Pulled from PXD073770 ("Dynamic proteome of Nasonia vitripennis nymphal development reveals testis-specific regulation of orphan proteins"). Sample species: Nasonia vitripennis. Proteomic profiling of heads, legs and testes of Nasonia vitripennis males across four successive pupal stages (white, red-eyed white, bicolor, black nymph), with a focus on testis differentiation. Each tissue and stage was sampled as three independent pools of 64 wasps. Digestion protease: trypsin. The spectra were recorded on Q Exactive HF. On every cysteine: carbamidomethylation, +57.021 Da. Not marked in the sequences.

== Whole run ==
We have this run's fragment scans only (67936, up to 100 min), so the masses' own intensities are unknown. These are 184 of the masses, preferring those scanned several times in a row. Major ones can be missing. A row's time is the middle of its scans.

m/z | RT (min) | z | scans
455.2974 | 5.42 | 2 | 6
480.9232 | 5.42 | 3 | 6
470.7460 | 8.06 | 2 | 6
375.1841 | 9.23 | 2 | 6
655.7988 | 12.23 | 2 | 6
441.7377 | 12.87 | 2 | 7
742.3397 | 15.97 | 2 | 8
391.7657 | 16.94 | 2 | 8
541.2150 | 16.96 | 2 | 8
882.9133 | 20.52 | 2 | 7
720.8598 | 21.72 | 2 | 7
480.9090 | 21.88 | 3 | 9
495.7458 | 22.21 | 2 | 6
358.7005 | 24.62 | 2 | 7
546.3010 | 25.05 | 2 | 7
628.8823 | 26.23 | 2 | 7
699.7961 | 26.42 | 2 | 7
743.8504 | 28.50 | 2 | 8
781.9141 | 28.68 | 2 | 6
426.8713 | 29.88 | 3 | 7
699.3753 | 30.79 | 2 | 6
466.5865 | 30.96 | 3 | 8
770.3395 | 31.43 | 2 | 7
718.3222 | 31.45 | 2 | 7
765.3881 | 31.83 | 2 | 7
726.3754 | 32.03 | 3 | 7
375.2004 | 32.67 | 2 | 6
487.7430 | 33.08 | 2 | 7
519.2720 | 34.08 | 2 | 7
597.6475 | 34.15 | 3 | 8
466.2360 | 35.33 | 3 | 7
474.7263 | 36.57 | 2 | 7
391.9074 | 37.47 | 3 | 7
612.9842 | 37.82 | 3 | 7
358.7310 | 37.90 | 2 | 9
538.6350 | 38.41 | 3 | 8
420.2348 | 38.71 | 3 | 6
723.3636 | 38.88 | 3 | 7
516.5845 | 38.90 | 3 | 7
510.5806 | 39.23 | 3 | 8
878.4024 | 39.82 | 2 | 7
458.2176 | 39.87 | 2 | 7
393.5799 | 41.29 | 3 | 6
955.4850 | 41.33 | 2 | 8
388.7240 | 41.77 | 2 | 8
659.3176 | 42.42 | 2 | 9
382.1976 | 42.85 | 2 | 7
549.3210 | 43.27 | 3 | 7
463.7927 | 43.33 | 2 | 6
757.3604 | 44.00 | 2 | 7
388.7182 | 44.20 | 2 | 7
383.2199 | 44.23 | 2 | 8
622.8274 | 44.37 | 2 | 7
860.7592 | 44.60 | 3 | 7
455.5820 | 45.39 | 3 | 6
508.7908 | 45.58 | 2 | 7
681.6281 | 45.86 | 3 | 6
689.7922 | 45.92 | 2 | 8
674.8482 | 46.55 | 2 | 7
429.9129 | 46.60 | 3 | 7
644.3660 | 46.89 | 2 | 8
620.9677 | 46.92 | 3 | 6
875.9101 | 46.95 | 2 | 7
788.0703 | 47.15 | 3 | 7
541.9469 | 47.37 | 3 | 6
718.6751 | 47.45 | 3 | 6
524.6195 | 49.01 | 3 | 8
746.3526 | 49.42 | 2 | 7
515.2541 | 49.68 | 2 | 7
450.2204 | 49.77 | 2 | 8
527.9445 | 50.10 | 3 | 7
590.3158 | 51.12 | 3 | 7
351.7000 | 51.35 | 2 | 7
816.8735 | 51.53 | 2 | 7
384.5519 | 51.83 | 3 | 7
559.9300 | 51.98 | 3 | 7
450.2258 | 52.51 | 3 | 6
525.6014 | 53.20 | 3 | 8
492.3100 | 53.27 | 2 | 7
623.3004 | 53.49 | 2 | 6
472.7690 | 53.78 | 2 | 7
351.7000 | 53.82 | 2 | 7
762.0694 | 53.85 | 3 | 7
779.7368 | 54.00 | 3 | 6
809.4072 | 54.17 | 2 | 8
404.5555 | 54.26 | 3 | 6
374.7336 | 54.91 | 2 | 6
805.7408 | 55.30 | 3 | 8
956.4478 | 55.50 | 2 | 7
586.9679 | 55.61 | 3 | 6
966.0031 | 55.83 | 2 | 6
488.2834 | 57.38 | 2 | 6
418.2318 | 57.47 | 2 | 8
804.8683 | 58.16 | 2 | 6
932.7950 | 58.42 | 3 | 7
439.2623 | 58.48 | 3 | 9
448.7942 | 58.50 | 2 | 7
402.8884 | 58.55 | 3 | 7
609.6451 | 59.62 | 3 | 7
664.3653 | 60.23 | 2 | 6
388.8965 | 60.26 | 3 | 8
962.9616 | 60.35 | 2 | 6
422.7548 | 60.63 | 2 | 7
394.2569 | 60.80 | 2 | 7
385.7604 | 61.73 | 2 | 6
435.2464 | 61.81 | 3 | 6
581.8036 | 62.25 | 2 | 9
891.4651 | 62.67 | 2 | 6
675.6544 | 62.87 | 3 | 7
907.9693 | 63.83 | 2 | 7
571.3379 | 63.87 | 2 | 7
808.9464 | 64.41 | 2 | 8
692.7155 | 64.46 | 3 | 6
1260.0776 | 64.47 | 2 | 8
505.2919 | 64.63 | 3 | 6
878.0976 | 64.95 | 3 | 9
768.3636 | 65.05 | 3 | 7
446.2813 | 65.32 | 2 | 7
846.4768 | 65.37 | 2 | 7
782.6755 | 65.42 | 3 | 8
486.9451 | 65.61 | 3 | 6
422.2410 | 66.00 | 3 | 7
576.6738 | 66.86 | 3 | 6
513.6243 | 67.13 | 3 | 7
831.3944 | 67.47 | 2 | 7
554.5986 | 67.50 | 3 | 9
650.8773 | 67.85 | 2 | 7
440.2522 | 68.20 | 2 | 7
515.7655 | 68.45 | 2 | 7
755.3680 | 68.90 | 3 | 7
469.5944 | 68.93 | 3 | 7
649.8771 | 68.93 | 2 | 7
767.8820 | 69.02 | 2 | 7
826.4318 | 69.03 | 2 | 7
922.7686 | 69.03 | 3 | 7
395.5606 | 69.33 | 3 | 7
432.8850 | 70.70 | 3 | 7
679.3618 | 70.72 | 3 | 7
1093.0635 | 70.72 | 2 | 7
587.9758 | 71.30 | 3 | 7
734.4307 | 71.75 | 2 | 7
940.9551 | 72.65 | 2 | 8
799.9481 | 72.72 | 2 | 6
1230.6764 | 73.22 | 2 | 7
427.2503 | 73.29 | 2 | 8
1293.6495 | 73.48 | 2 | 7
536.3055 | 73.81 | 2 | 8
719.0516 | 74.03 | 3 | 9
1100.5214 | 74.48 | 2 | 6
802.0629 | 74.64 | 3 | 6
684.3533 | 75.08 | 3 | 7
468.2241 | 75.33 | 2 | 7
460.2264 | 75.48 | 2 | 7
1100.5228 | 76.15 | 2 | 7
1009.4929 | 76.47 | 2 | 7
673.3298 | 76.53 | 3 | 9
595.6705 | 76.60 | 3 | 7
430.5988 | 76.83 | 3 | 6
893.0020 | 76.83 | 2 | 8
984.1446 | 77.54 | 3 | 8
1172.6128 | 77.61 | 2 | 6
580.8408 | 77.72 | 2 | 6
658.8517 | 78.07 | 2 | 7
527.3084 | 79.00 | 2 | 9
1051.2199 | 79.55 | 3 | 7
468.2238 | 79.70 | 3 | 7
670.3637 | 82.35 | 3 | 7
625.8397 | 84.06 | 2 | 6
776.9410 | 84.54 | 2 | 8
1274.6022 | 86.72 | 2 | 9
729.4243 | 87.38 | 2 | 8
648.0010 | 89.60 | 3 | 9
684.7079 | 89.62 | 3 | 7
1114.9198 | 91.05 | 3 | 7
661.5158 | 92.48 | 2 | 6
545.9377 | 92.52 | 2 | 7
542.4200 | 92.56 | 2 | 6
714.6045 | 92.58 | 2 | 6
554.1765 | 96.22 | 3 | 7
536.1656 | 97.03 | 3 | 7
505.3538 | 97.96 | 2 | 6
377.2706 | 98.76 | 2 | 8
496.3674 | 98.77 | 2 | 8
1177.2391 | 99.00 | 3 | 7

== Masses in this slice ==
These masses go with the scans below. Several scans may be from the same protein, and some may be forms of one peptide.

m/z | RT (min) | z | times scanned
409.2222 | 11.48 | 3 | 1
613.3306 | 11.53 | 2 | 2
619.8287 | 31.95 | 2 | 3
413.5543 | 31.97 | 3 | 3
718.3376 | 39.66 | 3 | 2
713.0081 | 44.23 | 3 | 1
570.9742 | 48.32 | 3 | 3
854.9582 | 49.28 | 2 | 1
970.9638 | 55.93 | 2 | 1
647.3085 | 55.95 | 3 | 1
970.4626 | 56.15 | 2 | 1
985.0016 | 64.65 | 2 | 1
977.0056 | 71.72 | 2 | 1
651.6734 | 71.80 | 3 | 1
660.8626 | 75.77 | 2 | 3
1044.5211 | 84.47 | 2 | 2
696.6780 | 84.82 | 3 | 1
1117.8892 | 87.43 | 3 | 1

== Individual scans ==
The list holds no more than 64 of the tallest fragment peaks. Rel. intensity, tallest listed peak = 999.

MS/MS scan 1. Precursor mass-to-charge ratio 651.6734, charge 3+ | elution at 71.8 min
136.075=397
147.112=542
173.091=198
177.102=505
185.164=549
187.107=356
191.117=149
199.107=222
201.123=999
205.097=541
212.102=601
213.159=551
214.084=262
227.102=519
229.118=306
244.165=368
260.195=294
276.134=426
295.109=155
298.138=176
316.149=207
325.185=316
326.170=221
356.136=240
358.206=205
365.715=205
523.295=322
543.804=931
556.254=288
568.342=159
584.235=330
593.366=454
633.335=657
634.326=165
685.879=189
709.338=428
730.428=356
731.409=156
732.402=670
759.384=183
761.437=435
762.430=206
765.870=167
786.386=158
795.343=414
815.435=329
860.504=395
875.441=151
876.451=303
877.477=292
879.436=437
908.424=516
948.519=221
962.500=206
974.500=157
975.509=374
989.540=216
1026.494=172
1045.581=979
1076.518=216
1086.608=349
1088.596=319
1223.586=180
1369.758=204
Leading candidate: DLSMHPNIPAFHGIYLK (secure)
Fragment matches:
Imm-Y	136.08
y1	147.11
a2	201.12
b2	229.12
y2	260.20
b3-H2O	298.14
b3	316.15
internal-PNI	325.19
internal-SMH	356.14
y6²⁺	365.72
y9²⁺	523.30
y5	593.37
b13²⁺	709.34
y6	730.43
b14²⁺	765.87
b7	795.34
y7	877.48
b8	908.42
y8	948.52
y9	1045.58
b10	1076.52
b11	1223.59
y12	1369.76
Apparently also in the isolation window: GFAFM(+15.99)VFQNPK, charge 2, m/z 651.32; its peaks: b2 205.10, y2 244.17, b3 276.13, y3 358.21, y5 633.34, y6 732.40, y7 879.44

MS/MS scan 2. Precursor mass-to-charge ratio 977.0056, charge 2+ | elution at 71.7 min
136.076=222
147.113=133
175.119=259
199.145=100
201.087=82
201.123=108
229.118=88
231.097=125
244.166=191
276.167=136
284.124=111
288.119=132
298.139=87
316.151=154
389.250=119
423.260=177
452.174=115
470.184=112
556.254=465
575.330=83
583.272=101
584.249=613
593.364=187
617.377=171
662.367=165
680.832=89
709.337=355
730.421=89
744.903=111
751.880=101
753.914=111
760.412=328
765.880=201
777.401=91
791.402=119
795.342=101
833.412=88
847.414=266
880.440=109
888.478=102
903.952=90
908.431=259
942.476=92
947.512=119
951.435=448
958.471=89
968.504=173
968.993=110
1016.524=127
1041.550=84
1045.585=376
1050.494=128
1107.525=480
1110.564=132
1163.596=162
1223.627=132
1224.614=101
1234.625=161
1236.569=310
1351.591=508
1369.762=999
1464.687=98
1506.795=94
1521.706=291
Same neutral mass as scan 1, at another charge and at about the same time. The peaks in common include that scan's b8, b13²⁺, b14²⁺, y1, y5, y6, y9 and y12.
Leading candidate: DLSMHPNIPAFHGIYLK (secure)
Fragment matches:
Imm-Y	136.08
y1	147.11
a2	201.12
b2	229.12
b3-H2O	298.14
b3	316.15
y3	423.26
a5	556.25
b5	584.25
y5	593.36
b12²⁺	680.83
b13²⁺	709.34
y6	730.42
y13²⁺	753.91
b14²⁺	765.88
b7	795.34
b15²⁺	847.41
a8	880.44
b16²⁺	903.95
b8	908.43
y9	1045.59
y12	1369.76

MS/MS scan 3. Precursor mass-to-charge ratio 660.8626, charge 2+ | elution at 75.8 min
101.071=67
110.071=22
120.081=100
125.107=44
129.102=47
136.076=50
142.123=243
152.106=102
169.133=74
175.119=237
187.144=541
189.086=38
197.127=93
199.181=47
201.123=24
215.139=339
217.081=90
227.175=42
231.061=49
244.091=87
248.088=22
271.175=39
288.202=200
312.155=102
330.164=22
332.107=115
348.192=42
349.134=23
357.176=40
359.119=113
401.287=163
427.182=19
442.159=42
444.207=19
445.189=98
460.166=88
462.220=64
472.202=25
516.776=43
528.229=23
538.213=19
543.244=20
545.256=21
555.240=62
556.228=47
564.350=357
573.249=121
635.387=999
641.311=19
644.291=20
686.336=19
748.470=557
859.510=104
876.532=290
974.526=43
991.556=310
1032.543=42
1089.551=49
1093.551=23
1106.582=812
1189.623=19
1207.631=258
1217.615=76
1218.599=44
Leading candidate: LTDDQIAYILR (secure)
Fragment matches:
Imm-Q	101.07
Imm-Y	136.08
y1	175.12
a2	187.14
internal-TD-CO	189.09
b2-H2O	197.13
internal-IL-CO	199.18
b2	215.14
internal-TD	217.08
internal-IL	227.18
internal-DD	231.06
internal-DQ	244.09
y2-NH3	271.18
y2	288.20
b3-H2O	312.16
b3	330.16
internal-TDD	332.11
internal-IAY	348.19
internal-DQI	357.18
internal-DDQ	359.12
y3	401.29
b4-H2O	427.18
b4	445.19
internal-TDDQ	460.17
internal-DDQI	472.20
a5	545.26
b5-H2O	555.24
b5-NH3	556.23
y4	564.35
b5	573.25
y5	635.39
b6	686.34
y6	748.47
y7-NH3	859.51
y7	876.53
y8-NH3	974.53
y8	991.56
y9-NH3	1089.55
y9	1106.58
y10-H2O	1189.62
y10	1207.63

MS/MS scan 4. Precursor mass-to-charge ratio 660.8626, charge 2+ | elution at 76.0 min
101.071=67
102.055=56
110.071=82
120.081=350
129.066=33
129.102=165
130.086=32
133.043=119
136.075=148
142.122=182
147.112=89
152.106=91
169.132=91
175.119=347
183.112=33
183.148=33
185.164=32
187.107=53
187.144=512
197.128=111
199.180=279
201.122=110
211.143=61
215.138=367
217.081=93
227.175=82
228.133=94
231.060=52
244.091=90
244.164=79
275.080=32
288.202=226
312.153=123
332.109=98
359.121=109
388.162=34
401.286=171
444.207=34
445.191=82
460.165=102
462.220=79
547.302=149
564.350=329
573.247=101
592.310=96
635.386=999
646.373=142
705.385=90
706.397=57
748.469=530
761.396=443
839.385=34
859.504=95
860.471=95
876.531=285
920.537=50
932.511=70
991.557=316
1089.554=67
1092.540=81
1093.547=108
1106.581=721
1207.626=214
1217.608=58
The same precursor as scan 3 and at about the same time. Recurring here: that scan's y3, y4, y5, y6, y7, y8, y9 and y10.
Leading candidate: LTDDQIAYILR (secure)
Fragment matches:
Imm-Q	101.07
Imm-Y	136.08
y1	175.12
a2	187.14
b2-H2O	197.13
internal-IL-CO	199.18
b2	215.14
internal-TD	217.08
internal-IL	227.18
internal-DD	231.06
internal-DQ	244.09
y2	288.20
b3-H2O	312.15
internal-TDD	332.11
internal-DDQ	359.12
y3	401.29
b4	445.19
internal-TDDQ	460.17
y4	564.35
b5	573.25
y5	635.39
y6	748.47
y7-NH3	859.50
y7	876.53
y8	991.56
y9-NH3	1089.55
y9	1106.58
y10	1207.63

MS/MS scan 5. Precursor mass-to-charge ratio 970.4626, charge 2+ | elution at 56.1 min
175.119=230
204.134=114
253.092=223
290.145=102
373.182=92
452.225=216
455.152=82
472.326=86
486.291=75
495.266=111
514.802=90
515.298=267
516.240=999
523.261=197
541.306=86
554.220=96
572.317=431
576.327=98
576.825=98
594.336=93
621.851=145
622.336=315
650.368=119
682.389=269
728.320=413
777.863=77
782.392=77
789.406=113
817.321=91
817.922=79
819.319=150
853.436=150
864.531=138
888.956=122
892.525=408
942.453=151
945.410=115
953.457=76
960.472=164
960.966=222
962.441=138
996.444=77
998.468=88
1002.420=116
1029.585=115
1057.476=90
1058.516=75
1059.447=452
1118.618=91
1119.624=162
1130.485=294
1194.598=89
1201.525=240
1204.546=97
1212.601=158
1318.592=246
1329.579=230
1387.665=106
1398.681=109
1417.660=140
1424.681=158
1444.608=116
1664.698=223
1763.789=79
Leading candidate: GLSQHVNFDTIPDPEDR (secure)
Fragment matches:
y1	175.12
y2	290.15
internal-SQHV	452.23
a5	495.27
y4	516.24
b5	523.26
a6	594.34
b6	622.34
y6	728.32
y13²⁺	777.86
y8	942.45
b9	998.47
y9	1057.48
b11-H2O	1194.60
y10	1204.55
b11	1212.60
y11	1318.59
y12	1417.66
b13	1424.68

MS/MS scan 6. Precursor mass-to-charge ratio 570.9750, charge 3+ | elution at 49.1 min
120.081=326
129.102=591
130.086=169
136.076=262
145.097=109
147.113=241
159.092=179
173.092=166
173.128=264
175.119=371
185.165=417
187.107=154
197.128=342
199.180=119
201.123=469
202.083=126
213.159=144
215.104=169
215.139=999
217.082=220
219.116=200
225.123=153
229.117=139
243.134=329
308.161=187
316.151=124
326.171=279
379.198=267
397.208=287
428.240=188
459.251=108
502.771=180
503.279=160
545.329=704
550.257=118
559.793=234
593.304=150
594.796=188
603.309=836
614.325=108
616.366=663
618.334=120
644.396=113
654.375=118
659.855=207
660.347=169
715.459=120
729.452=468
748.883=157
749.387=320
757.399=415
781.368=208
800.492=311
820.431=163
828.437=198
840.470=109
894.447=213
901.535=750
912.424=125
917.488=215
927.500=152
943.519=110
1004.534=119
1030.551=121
Leading candidate: unassigned

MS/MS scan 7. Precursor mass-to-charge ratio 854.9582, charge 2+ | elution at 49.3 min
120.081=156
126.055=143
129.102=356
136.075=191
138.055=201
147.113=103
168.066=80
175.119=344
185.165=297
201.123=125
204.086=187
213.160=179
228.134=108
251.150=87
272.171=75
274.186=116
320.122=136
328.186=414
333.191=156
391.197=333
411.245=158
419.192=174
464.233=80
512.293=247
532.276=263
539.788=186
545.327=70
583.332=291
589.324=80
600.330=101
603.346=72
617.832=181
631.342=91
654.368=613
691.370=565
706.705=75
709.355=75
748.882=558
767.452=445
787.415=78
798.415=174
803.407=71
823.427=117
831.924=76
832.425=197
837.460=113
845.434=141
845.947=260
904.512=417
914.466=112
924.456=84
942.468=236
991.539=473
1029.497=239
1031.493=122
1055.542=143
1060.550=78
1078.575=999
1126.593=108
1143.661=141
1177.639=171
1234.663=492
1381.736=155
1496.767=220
Leading candidate: LVDFGVSSHLAATHVR (secure)
Fragment matches:
Imm-F	120.08
y1	175.12
a2	185.17
b2	213.16
internal-HL	251.15
y2	274.19
internal-DFG	320.12
b3	328.19
internal-FGVS	391.20
y3	411.25
internal-VDFG	419.19
y4	512.29
b5	532.28
y10²⁺	539.79
y5	583.33
y11²⁺	589.32
a6	603.35
y12²⁺	617.83
b6	631.34
y6	654.37
y13²⁺	691.37
b14-H2O²⁺	709.36
y14²⁺	748.88
y7	767.45
y15²⁺	798.42
parent-H2O²⁺	845.95
y8	904.51
a9	914.47
b9-H2O	924.46
b9	942.47
y9	991.54
b10	1055.54
y10-H2O	1060.55
y10	1078.58
b11	1126.59
y11	1177.64
y12	1234.66
y13	1381.74
y14	1496.77

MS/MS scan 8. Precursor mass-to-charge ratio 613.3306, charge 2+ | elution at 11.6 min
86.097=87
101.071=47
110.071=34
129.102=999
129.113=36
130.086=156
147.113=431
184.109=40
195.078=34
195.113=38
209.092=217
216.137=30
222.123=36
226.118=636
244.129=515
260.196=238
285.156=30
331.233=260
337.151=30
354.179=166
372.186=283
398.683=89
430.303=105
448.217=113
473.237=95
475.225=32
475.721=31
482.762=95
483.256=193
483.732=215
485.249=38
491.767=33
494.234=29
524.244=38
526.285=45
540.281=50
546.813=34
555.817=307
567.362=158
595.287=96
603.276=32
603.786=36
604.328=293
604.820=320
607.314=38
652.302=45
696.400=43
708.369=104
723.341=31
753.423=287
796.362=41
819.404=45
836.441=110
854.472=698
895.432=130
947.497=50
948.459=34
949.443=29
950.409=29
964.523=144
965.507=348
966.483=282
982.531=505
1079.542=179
Leading candidate: DKQTGEHVAIK (secure)
Fragment matches:
Imm-L/I	86.10
Imm-Q	101.07
Imm-H	110.07
y1-H2O	129.10
y1-NH3	130.09
y1	147.11
a2	216.14
b2-H2O	226.12
b2	244.13
y2	260.20
y3	331.23
b3-H2O	354.18
b3	372.19
b7²⁺	398.68
y4	430.30
b8²⁺	448.22
b4	473.24
b9-NH3²⁺	475.23
y9-H2O²⁺	482.76
y9-NH3²⁺	483.26
b9²⁺	483.73
y9²⁺	491.77
b10²⁺	540.28
y10-H2O²⁺	546.81
y10²⁺	555.82
y5	567.36
parent-H2O²⁺	604.33
parent-NH3²⁺	604.82
y6	696.40
y7	753.42
b7	796.36
y8	854.47
b8	895.43
b9-H2O	948.46
b9-NH3	949.44
y9-H2O	964.52
y9-NH3	965.51
y9	982.53
b10	1079.54

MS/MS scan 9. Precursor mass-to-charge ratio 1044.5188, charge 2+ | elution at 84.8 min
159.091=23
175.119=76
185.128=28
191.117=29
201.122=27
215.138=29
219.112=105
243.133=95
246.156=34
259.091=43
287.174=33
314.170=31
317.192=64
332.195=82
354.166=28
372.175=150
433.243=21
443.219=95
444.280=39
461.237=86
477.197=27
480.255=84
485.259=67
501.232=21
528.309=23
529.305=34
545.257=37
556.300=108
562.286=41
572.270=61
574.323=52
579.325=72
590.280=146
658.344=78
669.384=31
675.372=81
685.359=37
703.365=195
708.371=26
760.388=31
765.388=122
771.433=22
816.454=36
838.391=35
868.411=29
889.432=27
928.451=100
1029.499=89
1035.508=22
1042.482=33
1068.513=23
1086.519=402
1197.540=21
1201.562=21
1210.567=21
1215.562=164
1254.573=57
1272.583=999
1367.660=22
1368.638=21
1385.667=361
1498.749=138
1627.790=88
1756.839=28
Leading candidate: FALEELIGEGTYGEVYAAR (secure)
Fragment matches:
y1	175.12
internal-AL	185.13
a2	191.12
internal-LE-CO	215.14
b2	219.11
internal-LE	243.13
y2	246.16
internal-EE	259.09
internal-ALE	314.17
y3	317.19
b3	332.20
internal-LEE-H2O	354.17
internal-LEE	372.18
a4	433.24
b4	461.24
y4	480.26
internal-LEEL	485.26
a5	562.29
b5-H2O	572.27
y5	579.33
b5	590.28
a6	675.37
b6-H2O	685.36
b6	703.37
y6	708.37
y7	765.39
b7	816.45
y8	928.45
y9	1029.50
parent-H2O²⁺	1035.51
y10-H2O	1068.51
y10	1086.52
y11-H2O	1197.54
y11	1215.56
y12-H2O	1254.57
y12	1272.58
y13-H2O	1367.66
y13-NH3	1368.64
y13	1385.67
y14	1498.75
y15	1627.79
y16	1756.84

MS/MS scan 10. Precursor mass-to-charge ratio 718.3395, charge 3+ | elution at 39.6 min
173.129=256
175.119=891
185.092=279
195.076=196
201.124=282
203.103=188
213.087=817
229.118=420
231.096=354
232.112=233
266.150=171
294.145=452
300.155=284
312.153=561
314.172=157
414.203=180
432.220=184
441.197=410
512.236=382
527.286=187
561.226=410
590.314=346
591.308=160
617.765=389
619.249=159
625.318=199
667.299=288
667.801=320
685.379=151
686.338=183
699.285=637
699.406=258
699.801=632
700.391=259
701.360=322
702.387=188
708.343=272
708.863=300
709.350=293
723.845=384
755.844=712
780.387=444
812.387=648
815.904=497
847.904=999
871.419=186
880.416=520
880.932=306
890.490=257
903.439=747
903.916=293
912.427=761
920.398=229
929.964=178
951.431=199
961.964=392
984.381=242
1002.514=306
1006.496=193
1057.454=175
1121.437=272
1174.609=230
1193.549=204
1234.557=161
Leading candidate: ETVEALIYLHNNHCM(+15.99)HR (secure)
Fragment matches:
internal-TV-CO	173.13
y1	175.12
internal-TV	201.12
a2	203.10
b2-H2O	213.09
internal-VE	229.12
b2	231.10
internal-VEA	300.16
b3-H2O	312.15
internal-EAL	314.17
b4-H2O	441.20
b5-H2O	512.24
y8²⁺	561.23
y9²⁺	617.77
y4	619.25
b6-H2O	625.32
y11-CH4SO²⁺	723.85
y11²⁺	755.84
y12-CH4SO²⁺	780.39
y12²⁺	812.39
b14²⁺	847.90
y14-NH3²⁺	903.92
y14²⁺	912.43
y15-CH4SO²⁺	929.96
y15²⁺	961.96
y7	984.38
y8-CH4SO	1057.45
y8	1121.44

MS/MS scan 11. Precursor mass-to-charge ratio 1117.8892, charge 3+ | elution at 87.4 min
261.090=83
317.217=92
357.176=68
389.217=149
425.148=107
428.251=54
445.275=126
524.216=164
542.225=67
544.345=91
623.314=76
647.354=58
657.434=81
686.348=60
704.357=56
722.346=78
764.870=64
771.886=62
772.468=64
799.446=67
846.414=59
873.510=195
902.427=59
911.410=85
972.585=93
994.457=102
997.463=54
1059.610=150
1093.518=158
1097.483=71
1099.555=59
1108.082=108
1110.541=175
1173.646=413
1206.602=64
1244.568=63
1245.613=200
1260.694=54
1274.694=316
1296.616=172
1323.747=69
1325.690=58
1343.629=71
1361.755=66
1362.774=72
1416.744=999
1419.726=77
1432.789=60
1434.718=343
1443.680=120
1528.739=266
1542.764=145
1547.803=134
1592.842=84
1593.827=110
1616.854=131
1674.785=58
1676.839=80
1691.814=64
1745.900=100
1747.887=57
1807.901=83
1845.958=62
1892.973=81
Leading candidate: AKPAQEEDQLWFVMELCTGGSVTDLVQGLK via the M+2 peak (secure)
Fragment matches:
internal-ME	261.09
y3	317.22
internal-DQL	357.18
y4-NH3	428.25
y4	445.28
y5	544.35
y6	657.43
b12²⁺	722.35
b13²⁺	771.89
y7	772.47
y8	873.51
y9	972.59
b9	997.46
y10	1059.61
b10-NH3	1093.52
b10	1110.54
y12	1173.65
y13	1274.69
b11	1296.62
y14	1434.72
b12	1443.68
b13	1542.76
y15	1547.80
y16	1676.84
y17	1807.90

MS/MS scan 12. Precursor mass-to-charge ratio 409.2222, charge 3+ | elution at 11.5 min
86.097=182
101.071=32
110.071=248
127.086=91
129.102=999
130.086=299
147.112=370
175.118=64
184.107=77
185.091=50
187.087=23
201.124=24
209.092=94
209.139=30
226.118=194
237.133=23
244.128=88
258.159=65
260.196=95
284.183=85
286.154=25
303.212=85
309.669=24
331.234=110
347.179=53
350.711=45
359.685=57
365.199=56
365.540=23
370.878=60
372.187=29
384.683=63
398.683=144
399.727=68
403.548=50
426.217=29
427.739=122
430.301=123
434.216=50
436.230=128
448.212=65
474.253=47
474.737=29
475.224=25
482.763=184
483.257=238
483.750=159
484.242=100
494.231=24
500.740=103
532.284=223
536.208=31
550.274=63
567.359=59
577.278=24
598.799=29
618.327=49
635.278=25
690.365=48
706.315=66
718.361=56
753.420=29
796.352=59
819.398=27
The same neutral mass as scan 8, at another charge and at about the same time. Shared peaks include scan 8's b7²⁺, b8²⁺, y1, y2, y3, y4, y5 and y7.
Leading candidate: DKQTGEHVAIK (secure)
Fragment matches:
Imm-L/I	86.10
Imm-Q	101.07
Imm-H	110.07
y1-H2O	129.10
y1-NH3	130.09
y1	147.11
internal-HV-CO	209.14
b2-H2O	226.12
internal-HV	237.13
b2	244.13
y2	260.20
y5²⁺	284.18
y3	331.23
y10³⁺	370.88
b3	372.19
b7²⁺	398.68
parent-NH3³⁺	403.55
y8²⁺	427.74
y4	430.30
b8²⁺	448.21
b9-NH3²⁺	475.22
y9-H2O²⁺	482.76
y9-NH3²⁺	483.26
y5	567.36
y7	753.42
b7	796.35

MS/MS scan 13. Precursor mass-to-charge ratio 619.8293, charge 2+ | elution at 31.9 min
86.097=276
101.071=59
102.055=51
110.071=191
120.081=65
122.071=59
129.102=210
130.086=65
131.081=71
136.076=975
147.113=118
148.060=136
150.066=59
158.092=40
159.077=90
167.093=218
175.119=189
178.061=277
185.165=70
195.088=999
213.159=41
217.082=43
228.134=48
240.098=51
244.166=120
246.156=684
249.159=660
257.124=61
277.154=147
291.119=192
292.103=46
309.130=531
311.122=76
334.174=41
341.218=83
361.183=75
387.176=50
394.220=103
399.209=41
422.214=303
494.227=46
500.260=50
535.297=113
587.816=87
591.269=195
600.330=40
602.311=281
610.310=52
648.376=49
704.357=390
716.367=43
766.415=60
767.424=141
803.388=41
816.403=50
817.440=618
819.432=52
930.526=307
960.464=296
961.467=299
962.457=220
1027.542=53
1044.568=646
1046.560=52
Leading candidate: GHNILLTEDAR (secure)
Fragment matches:
Imm-L/I	86.10
Imm-E	102.06
Imm-H	110.07
y1-NH3	158.09
a2	167.09
y1	175.12
b2	195.09
internal-NI	228.13
y2	246.16
b3-H2O	291.12
b3-NH3	292.10
b3	309.13
internal-NIL	341.22
y3	361.18
a4	394.22
b4	422.21
b5	535.30
y5	591.27
b6	648.38
y6	704.36
y7	817.44
y8	930.53
y9-NH3	1027.54
y9	1044.57

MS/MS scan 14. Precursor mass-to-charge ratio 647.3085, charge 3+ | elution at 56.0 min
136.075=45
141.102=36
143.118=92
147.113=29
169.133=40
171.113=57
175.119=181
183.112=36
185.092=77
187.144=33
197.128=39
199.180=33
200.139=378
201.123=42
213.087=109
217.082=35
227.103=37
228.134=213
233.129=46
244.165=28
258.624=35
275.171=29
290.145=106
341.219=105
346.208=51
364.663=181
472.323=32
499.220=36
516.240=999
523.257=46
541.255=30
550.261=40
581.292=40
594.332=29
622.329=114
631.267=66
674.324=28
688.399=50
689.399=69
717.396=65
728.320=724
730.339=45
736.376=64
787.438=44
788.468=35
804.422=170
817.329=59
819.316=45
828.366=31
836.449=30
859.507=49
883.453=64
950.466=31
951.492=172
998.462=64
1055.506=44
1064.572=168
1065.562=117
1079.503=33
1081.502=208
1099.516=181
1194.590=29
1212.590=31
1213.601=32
The same neutral mass as scan 5, in a different charge state and at about the same time. Shared peaks include scan 5's b5, b6, b9, b11, y1, y2, y4 and y6.
Leading candidate: GLSQHVNFDTIPDPEDR (secure)
Fragment matches:
a2	143.12
b2	171.11
y1	175.12
internal-LS-H2O	183.11
internal-PD-CO	185.09
internal-LS	201.12
internal-PD	213.09
internal-DT	217.08
internal-PE	227.10
y4²⁺	258.62
y2	290.15
y6²⁺	364.66
y4	516.24
b5	523.26
b10-H2O²⁺	541.26
b10²⁺	550.26
a6	594.33
b6	622.33
y5	631.27
y6	728.32
b7	736.38
b9	998.46
b10-H2O	1081.50
b10	1099.52
b11-H2O	1194.59
b11	1212.59
b11 isotope	1213.60

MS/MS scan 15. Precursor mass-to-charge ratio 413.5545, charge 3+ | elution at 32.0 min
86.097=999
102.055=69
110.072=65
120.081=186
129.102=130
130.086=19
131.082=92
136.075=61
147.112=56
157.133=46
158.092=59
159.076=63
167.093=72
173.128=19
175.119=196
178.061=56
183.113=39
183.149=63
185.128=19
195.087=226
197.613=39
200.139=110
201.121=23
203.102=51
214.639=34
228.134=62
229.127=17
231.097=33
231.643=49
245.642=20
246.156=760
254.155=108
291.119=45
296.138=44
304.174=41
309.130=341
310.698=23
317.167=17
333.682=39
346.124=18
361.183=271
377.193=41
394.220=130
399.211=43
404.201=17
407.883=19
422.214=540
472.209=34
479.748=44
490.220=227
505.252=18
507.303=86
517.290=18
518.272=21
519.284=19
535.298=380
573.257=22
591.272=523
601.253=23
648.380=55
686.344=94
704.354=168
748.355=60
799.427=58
Same neutral mass as scan 13, at another charge and at about the same time. Recurring here: that scan's b4, b5, b6, y1, y2, y3, y5 and y6.
Leading candidate: GHNILLTEDAR (secure)
Fragment matches:
Imm-L/I	86.10
Imm-E	102.06
Imm-H	110.07
y1-NH3	158.09
a2	167.09
y1	175.12
b2	195.09
internal-NI-CO	200.14
internal-TE-CO	203.10
internal-NI	228.13
y2-NH3	229.13
internal-TE	231.10
y2	246.16
b3-H2O	291.12
y5²⁺	296.14
b3	309.13
internal-TED	346.12
y3	361.18
a4	394.22
b4-H2O	404.20
b4	422.21
y4	490.22
a5	507.30
b5-H2O	517.29
b5-NH3	518.27
b5	535.30
y5-H2O	573.26
y5	591.27
b6	648.38
y6-H2O	686.34
y6	704.35
y7-H2O	799.43

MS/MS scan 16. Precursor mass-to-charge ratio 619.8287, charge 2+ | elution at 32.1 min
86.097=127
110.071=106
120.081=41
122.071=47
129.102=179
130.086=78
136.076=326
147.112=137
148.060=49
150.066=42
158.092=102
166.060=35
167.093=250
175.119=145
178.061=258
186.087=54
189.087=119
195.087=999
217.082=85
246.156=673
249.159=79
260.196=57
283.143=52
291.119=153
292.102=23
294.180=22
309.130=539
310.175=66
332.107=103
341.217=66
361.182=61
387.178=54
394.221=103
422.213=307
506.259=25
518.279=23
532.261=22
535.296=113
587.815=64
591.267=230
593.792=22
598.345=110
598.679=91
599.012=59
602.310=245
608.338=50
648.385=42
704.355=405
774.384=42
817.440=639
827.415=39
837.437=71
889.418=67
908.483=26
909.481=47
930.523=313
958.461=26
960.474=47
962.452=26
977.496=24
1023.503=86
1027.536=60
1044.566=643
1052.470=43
The same neutral mass as scan 15, in a different charge state and at about the same time. Recurring here: that scan's b4, b5, b6, y1, y2, y3, y5 and y6.
Leading candidate: GHNILLTEDAR (secure)
Fragment matches:
Imm-L/I	86.10
Imm-H	110.07
y1-NH3	158.09
a2	167.09
y1	175.12
b2	195.09
y2	246.16
b3-H2O	291.12
b3-NH3	292.10
b3	309.13
internal-NIL	341.22
y3	361.18
a4	394.22
b4	422.21
b5	535.30
y5	591.27
b6	648.39
y6	704.36
y7	817.44
y8	930.52
y9-NH3	1027.54
y9	1044.57

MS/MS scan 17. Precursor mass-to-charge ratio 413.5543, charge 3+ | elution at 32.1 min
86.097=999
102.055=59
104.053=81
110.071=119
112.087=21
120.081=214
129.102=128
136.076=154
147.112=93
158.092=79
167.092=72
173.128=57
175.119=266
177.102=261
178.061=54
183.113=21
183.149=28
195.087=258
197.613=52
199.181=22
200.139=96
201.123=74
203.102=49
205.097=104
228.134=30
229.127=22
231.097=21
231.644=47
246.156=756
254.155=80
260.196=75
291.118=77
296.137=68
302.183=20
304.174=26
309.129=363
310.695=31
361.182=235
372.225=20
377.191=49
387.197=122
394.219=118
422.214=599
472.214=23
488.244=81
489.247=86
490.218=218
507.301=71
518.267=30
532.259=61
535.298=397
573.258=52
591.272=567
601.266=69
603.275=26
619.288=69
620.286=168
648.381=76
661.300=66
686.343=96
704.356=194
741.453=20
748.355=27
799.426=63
The same precursor as scan 15 and at about the same time. The peaks in common include that scan's b5, b6, y1, y2, y3, y5, y5²⁺ and y6.
Leading candidate: GHNILLTEDAR (secure)
Fragment matches:
Imm-L/I	86.10
Imm-E	102.06
Imm-H	110.07
Imm-R-NH3	112.09
y1-NH3	158.09
a2	167.09
y1	175.12
b2	195.09
internal-NI-CO	200.14
internal-TE-CO	203.10
internal-NI	228.13
y2-NH3	229.13
internal-TE	231.10
y2	246.16
b3-H2O	291.12
y5²⁺	296.14
b3	309.13
y3	361.18
a4	394.22
b4	422.21
y4-H2O	472.21
b9-H2O²⁺	488.24
a5	507.30
b5-NH3	518.27
b5	535.30
y5-H2O	573.26
y5	591.27
b6	648.38
y6-H2O	686.34
y6	704.36
y7-H2O	799.43

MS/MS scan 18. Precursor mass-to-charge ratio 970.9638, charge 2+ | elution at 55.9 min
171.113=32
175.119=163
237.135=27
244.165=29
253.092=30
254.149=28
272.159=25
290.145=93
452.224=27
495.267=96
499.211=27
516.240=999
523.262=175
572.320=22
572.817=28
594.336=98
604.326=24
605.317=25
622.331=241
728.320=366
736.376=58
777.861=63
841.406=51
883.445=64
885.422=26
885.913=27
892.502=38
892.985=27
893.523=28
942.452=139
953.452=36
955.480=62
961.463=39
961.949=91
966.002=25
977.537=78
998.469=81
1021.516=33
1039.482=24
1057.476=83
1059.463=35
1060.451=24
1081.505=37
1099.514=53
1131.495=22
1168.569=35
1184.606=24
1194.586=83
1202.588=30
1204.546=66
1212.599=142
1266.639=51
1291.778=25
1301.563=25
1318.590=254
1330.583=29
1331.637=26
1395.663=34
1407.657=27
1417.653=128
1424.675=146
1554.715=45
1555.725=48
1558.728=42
Leading candidate: GLSQHVNFDTIPDPEDR via the M+1 peak (secure)
Fragment matches:
b2	171.11
y1	175.12
internal-HV	237.14
y2	290.15
internal-SQHV	452.22
a5	495.27
y4-NH3	499.21
y4	516.24
b5	523.26
a6	594.34
b6-H2O	604.33
b6	622.33
y6	728.32
b7	736.38
y13²⁺	777.86
y7	841.41
b8	883.45
y8	942.45
parent-H2O²⁺	961.46
parent-NH3²⁺	961.95
b9	998.47
y9	1057.48
b10-H2O	1081.51
b10	1099.51
a11	1184.61
b11-H2O	1194.59
y10	1204.55
b11	1212.60
y11-NH3	1301.56
y11	1318.59
b13-NH3	1407.66
y12	1417.65
b13	1424.68
y13	1554.72
y13 isotope	1555.73

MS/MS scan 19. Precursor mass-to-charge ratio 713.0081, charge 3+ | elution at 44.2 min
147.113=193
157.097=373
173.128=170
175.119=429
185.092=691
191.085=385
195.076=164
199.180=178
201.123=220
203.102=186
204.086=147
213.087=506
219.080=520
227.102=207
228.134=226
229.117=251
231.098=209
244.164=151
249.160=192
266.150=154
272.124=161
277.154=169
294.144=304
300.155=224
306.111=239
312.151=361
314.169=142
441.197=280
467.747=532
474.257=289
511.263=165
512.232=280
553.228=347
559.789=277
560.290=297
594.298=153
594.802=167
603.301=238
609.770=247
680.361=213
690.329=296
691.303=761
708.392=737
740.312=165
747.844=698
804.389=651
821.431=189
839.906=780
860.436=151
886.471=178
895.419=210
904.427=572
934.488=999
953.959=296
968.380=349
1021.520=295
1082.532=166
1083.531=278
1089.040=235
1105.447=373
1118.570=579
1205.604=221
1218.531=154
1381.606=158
Relative to scan 10, this peptide measures about 15.99 Da lighter. The peaks in common include that scan's b2 and y1. Shifted by that mass, divided by the ion's charge: scan 10's y7 to 968.38, y8 to 1105.45, y8²⁺ to 553.23, y9²⁺ to 609.77, y11²⁺ to 747.84.
Leading candidate: ETVEALIYLHNNHCMHR (secure)
Fragment matches:
y1	175.12
a2	203.10
b2-H2O	213.09
b2	231.10
internal-VEA	300.16
b3-H2O	312.15
internal-EAL	314.17
b4-H2O	441.20
b5-H2O	512.23
y8²⁺	553.23
y9²⁺	609.77
y10²⁺	691.30
y5	740.31
y11²⁺	747.84
y12²⁺	804.39
y13²⁺	839.91
y14-H2O²⁺	895.42
y14²⁺	904.43
y15²⁺	953.96
y7	968.38
y8	1105.45
y9	1218.53
y10	1381.61

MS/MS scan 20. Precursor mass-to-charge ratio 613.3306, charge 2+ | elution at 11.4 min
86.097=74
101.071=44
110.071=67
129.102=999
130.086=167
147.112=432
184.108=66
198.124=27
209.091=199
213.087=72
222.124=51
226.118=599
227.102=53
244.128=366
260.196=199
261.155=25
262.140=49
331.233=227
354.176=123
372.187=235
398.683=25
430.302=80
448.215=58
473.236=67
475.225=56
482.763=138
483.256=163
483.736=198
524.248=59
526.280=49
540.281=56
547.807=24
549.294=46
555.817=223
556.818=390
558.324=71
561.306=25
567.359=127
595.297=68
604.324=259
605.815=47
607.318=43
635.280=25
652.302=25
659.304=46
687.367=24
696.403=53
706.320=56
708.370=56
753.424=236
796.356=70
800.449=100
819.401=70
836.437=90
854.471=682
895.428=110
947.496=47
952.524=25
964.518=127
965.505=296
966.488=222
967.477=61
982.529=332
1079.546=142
The same precursor as scan 8 and at about the same time. Shared peaks include scan 8's y3, y4, y5, y6, y7, y8, y9 and y10²⁺.
Leading candidate: DKQTGEHVAIK (secure)
Fragment matches:
Imm-L/I	86.10
Imm-Q	101.07
Imm-H	110.07
y1-H2O	129.10
y1-NH3	130.09
y1	147.11
b2-H2O	226.12
b2-NH3	227.10
b2	244.13
y2	260.20
y3	331.23
b3-H2O	354.18
b3	372.19
b7²⁺	398.68
y4	430.30
b8²⁺	448.22
b4	473.24
b9-NH3²⁺	475.23
y9-H2O²⁺	482.76
y9-NH3²⁺	483.26
b9²⁺	483.74
b10²⁺	540.28
y10²⁺	555.82
y5	567.36
parent-H2O²⁺	604.32
b6	659.30
y6	696.40
y7	753.42
b7	796.36
y8	854.47
b8	895.43
y9-H2O	964.52
y9-NH3	965.51
y9	982.53
b10	1079.55

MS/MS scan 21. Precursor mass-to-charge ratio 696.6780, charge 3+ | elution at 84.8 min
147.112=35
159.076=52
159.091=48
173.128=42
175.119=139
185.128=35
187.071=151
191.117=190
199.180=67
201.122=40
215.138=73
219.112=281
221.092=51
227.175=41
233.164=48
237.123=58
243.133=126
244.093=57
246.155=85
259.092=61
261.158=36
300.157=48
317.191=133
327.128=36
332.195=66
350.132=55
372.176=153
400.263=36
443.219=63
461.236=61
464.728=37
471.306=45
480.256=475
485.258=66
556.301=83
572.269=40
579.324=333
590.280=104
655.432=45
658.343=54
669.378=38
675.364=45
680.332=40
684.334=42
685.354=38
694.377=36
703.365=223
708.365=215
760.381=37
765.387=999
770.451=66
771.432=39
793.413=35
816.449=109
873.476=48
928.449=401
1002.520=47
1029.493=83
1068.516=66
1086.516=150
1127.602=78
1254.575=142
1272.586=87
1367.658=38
The same neutral mass as scan 9, at another charge and at about the same time. The peaks in common include that scan's y4, y5, y6, y7, y8, y9, y10 and y12.
Leading candidate: FALEELIGEGTYGEVYAAR (secure)
Fragment matches:
internal-GT	159.08
y1	175.12
internal-AL	185.13
internal-GE	187.07
a2	191.12
internal-LI-CO	199.18
internal-LE-CO	215.14
b2	219.11
internal-YG	221.09
internal-LI	227.18
internal-LE	243.13
internal-GEG	244.09
y2	246.16
internal-EE	259.09
internal-IGE	300.16
y3	317.19
b3	332.20
internal-YGE	350.13
internal-LEE	372.18
b4	461.24
y8²⁺	464.73
y4	480.26
internal-LEEL	485.26
b5-H2O	572.27
y5	579.32
b5	590.28
a6	675.36
y13-H2O²⁺	684.33
b6-H2O	685.35
b6	703.37
y6	708.37
y7	765.39
b7	816.45
b8	873.48
y8	928.45
b9	1002.52
y9	1029.49
y10-H2O	1068.52
y10	1086.52
y12-H2O	1254.58
y12	1272.59
y13-H2O	1367.66

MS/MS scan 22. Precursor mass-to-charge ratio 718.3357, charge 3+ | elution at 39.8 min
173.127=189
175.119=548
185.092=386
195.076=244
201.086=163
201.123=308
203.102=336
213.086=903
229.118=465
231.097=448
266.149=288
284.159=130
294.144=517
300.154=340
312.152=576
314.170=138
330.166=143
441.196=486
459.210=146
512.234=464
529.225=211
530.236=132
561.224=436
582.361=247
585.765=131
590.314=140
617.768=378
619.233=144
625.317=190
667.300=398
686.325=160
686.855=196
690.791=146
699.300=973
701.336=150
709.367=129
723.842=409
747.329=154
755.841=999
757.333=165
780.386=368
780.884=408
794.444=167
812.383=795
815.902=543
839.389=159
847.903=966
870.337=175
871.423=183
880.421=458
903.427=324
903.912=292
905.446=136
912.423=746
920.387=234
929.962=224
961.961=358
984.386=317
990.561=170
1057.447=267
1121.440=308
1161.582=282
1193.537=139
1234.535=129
Same precursor as scan 10 and at about the same time. Recurring here: that scan's y7, y8, y8²⁺, y9²⁺, y11²⁺, y12²⁺, y14²⁺ and y15²⁺.
Leading candidate: ETVEALIYLHNNHCM(+15.99)HR (secure)
Fragment matches:
internal-TV-CO	173.13
y1	175.12
internal-EA	201.09
internal-TV	201.12
a2	203.10
b2-H2O	213.09
internal-VE	229.12
b2	231.10
internal-VEA	300.15
b3-H2O	312.15
internal-EAL	314.17
b3	330.17
b4-H2O	441.20
b4	459.21
b5-H2O	512.23
y8-CH4SO²⁺	529.23
b5	530.24
y8²⁺	561.22
y9-CH4SO²⁺	585.77
y9²⁺	617.77
y4	619.23
b6-H2O	625.32
y10-CH4SO²⁺	667.30
y10-NH3²⁺	690.79
y10²⁺	699.30
y11-CH4SO²⁺	723.84
y11-NH3²⁺	747.33
y11²⁺	755.84
y12-CH4SO²⁺	780.39
y12-CH4SO²⁺ isotope	780.88
y12²⁺	812.38
b14-NH3²⁺	839.39
b14²⁺	847.90
y6	870.34
y14-CH4SO²⁺	880.42
y14-H2O²⁺	903.43
y14-NH3²⁺	903.91
y14²⁺	912.42
y7-CH4SO	920.39
y15-CH4SO²⁺	929.96
y15²⁺	961.96
y7	984.39
y8-CH4SO	1057.45
y8	1121.44
y9	1234.54

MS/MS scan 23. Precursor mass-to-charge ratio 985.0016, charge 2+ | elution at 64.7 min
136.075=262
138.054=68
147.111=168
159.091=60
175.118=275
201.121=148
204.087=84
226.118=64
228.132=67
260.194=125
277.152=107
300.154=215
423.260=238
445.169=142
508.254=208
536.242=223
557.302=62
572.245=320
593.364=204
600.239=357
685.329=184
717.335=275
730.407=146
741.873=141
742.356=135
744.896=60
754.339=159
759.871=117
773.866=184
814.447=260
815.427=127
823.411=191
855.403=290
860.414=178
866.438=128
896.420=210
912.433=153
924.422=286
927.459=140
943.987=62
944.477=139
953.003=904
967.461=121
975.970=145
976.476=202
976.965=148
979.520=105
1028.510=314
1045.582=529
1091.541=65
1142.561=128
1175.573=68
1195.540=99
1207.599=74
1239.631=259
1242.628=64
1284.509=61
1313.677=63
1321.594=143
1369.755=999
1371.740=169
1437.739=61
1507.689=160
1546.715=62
Relative to scan 1, the neutral mass is about 15.99 Da heavier. Shared peaks include that scan's y1, y2, y5, y9 and y12. Shifted by that mass, divided by the ion's charge: that scan's b8 to 924.42, b13²⁺ to 717.34, b14²⁺ to 773.87.
Leading candidate: DLSM(+15.99)HPNIPAFHGIYLK (probable)
Fragment matches:
Imm-Y	136.08
y1	147.11
a2	201.12
y2	260.19
y3	423.26
b4-H2O	445.17
b5-CH4SO	536.24
a5	572.25
y5	593.36
b5	600.24
b13²⁺	717.34
y6	730.41
b14²⁺	773.87
b15²⁺	855.40
a8	896.42
b8	924.42
parent-CH4SO²⁺	953.00
parent-NH3²⁺	976.48
b10-CH4SO	1028.51
y9	1045.58
b11-CH4SO	1175.57
y12	1369.76
b14	1546.72

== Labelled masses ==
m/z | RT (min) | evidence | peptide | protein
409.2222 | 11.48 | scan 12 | DKQTGEHVAIK | non-specific serine/threonine protein kinase (A0A7M7QMB5)
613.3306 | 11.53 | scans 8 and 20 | DKQTGEHVAIK | non-specific serine/threonine protein kinase (A0A7M7QMB5)
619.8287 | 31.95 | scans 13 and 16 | GHNILLTEDAR | non-specific serine/threonine protein kinase (A0A7M7QMB5)
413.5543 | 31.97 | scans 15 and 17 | GHNILLTEDAR | non-specific serine/threonine protein kinase (A0A7M7QMB5)
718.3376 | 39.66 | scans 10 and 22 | ETVEALIYLHNNHCM(+15.99)HR | non-specific serine/threonine protein kinase (A0A7M7QMB5)
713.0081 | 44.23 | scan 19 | ETVEALIYLHNNHCMHR | non-specific serine/threonine protein kinase (A0A7M7QMB5)
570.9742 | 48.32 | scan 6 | unlabelled | -
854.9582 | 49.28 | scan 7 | LVDFGVSSHLAATHVR | non-specific serine/threonine protein kinase (A0A7M7QMB5)
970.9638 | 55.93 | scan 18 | GLSQHVNFDTIPDPEDR via the M+1 peak | non-specific serine/threonine protein kinase (A0A7M7QMB5)
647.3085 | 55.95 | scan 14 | GLSQHVNFDTIPDPEDR | non-specific serine/threonine protein kinase (A0A7M7QMB5)
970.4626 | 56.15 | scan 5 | GLSQHVNFDTIPDPEDR | non-specific serine/threonine protein kinase (A0A7M7QMB5)
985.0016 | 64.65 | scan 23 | DLSM(+15.99)HPNIPAFHGIYLK | non-specific serine/threonine protein kinase (A0A7M7QMB5)
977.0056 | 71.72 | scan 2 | DLSMHPNIPAFHGIYLK | non-specific serine/threonine protein kinase (A0A7M7QMB5)
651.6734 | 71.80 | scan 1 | DLSMHPNIPAFHGIYLK | non-specific serine/threonine protein kinase (A0A7M7QMB5)
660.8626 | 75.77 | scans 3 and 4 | LTDDQIAYILR | non-specific serine/threonine protein kinase (A0A7M7QMB5)
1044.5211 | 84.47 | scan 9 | FALEELIGEGTYGEVYAAR | non-specific serine/threonine protein kinase (A0A7M7QMB5)
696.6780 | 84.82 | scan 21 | FALEELIGEGTYGEVYAAR | non-specific serine/threonine protein kinase (A0A7M7QMB5)
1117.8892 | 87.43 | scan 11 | AKPAQEEDQLWFVMELCTGGSVTDLVQGLK via the M+2 peak | non-specific serine/threonine protein kinase (A0A7M7QMB5)

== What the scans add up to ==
- Scans 1, 2, 3, 4, 5, 7, 8, 9, 10, 11, 12, 13, 14, 15, 16, 17, 18, 19, 20, 21, 22 and 23: 9 peptides of non-specific serine/threonine protein kinase (A0A7M7QMB5). These scans cover residues 25-71, 92-108, 110-139, 145-172, 176-186 and 189-204 of its 1431 residues.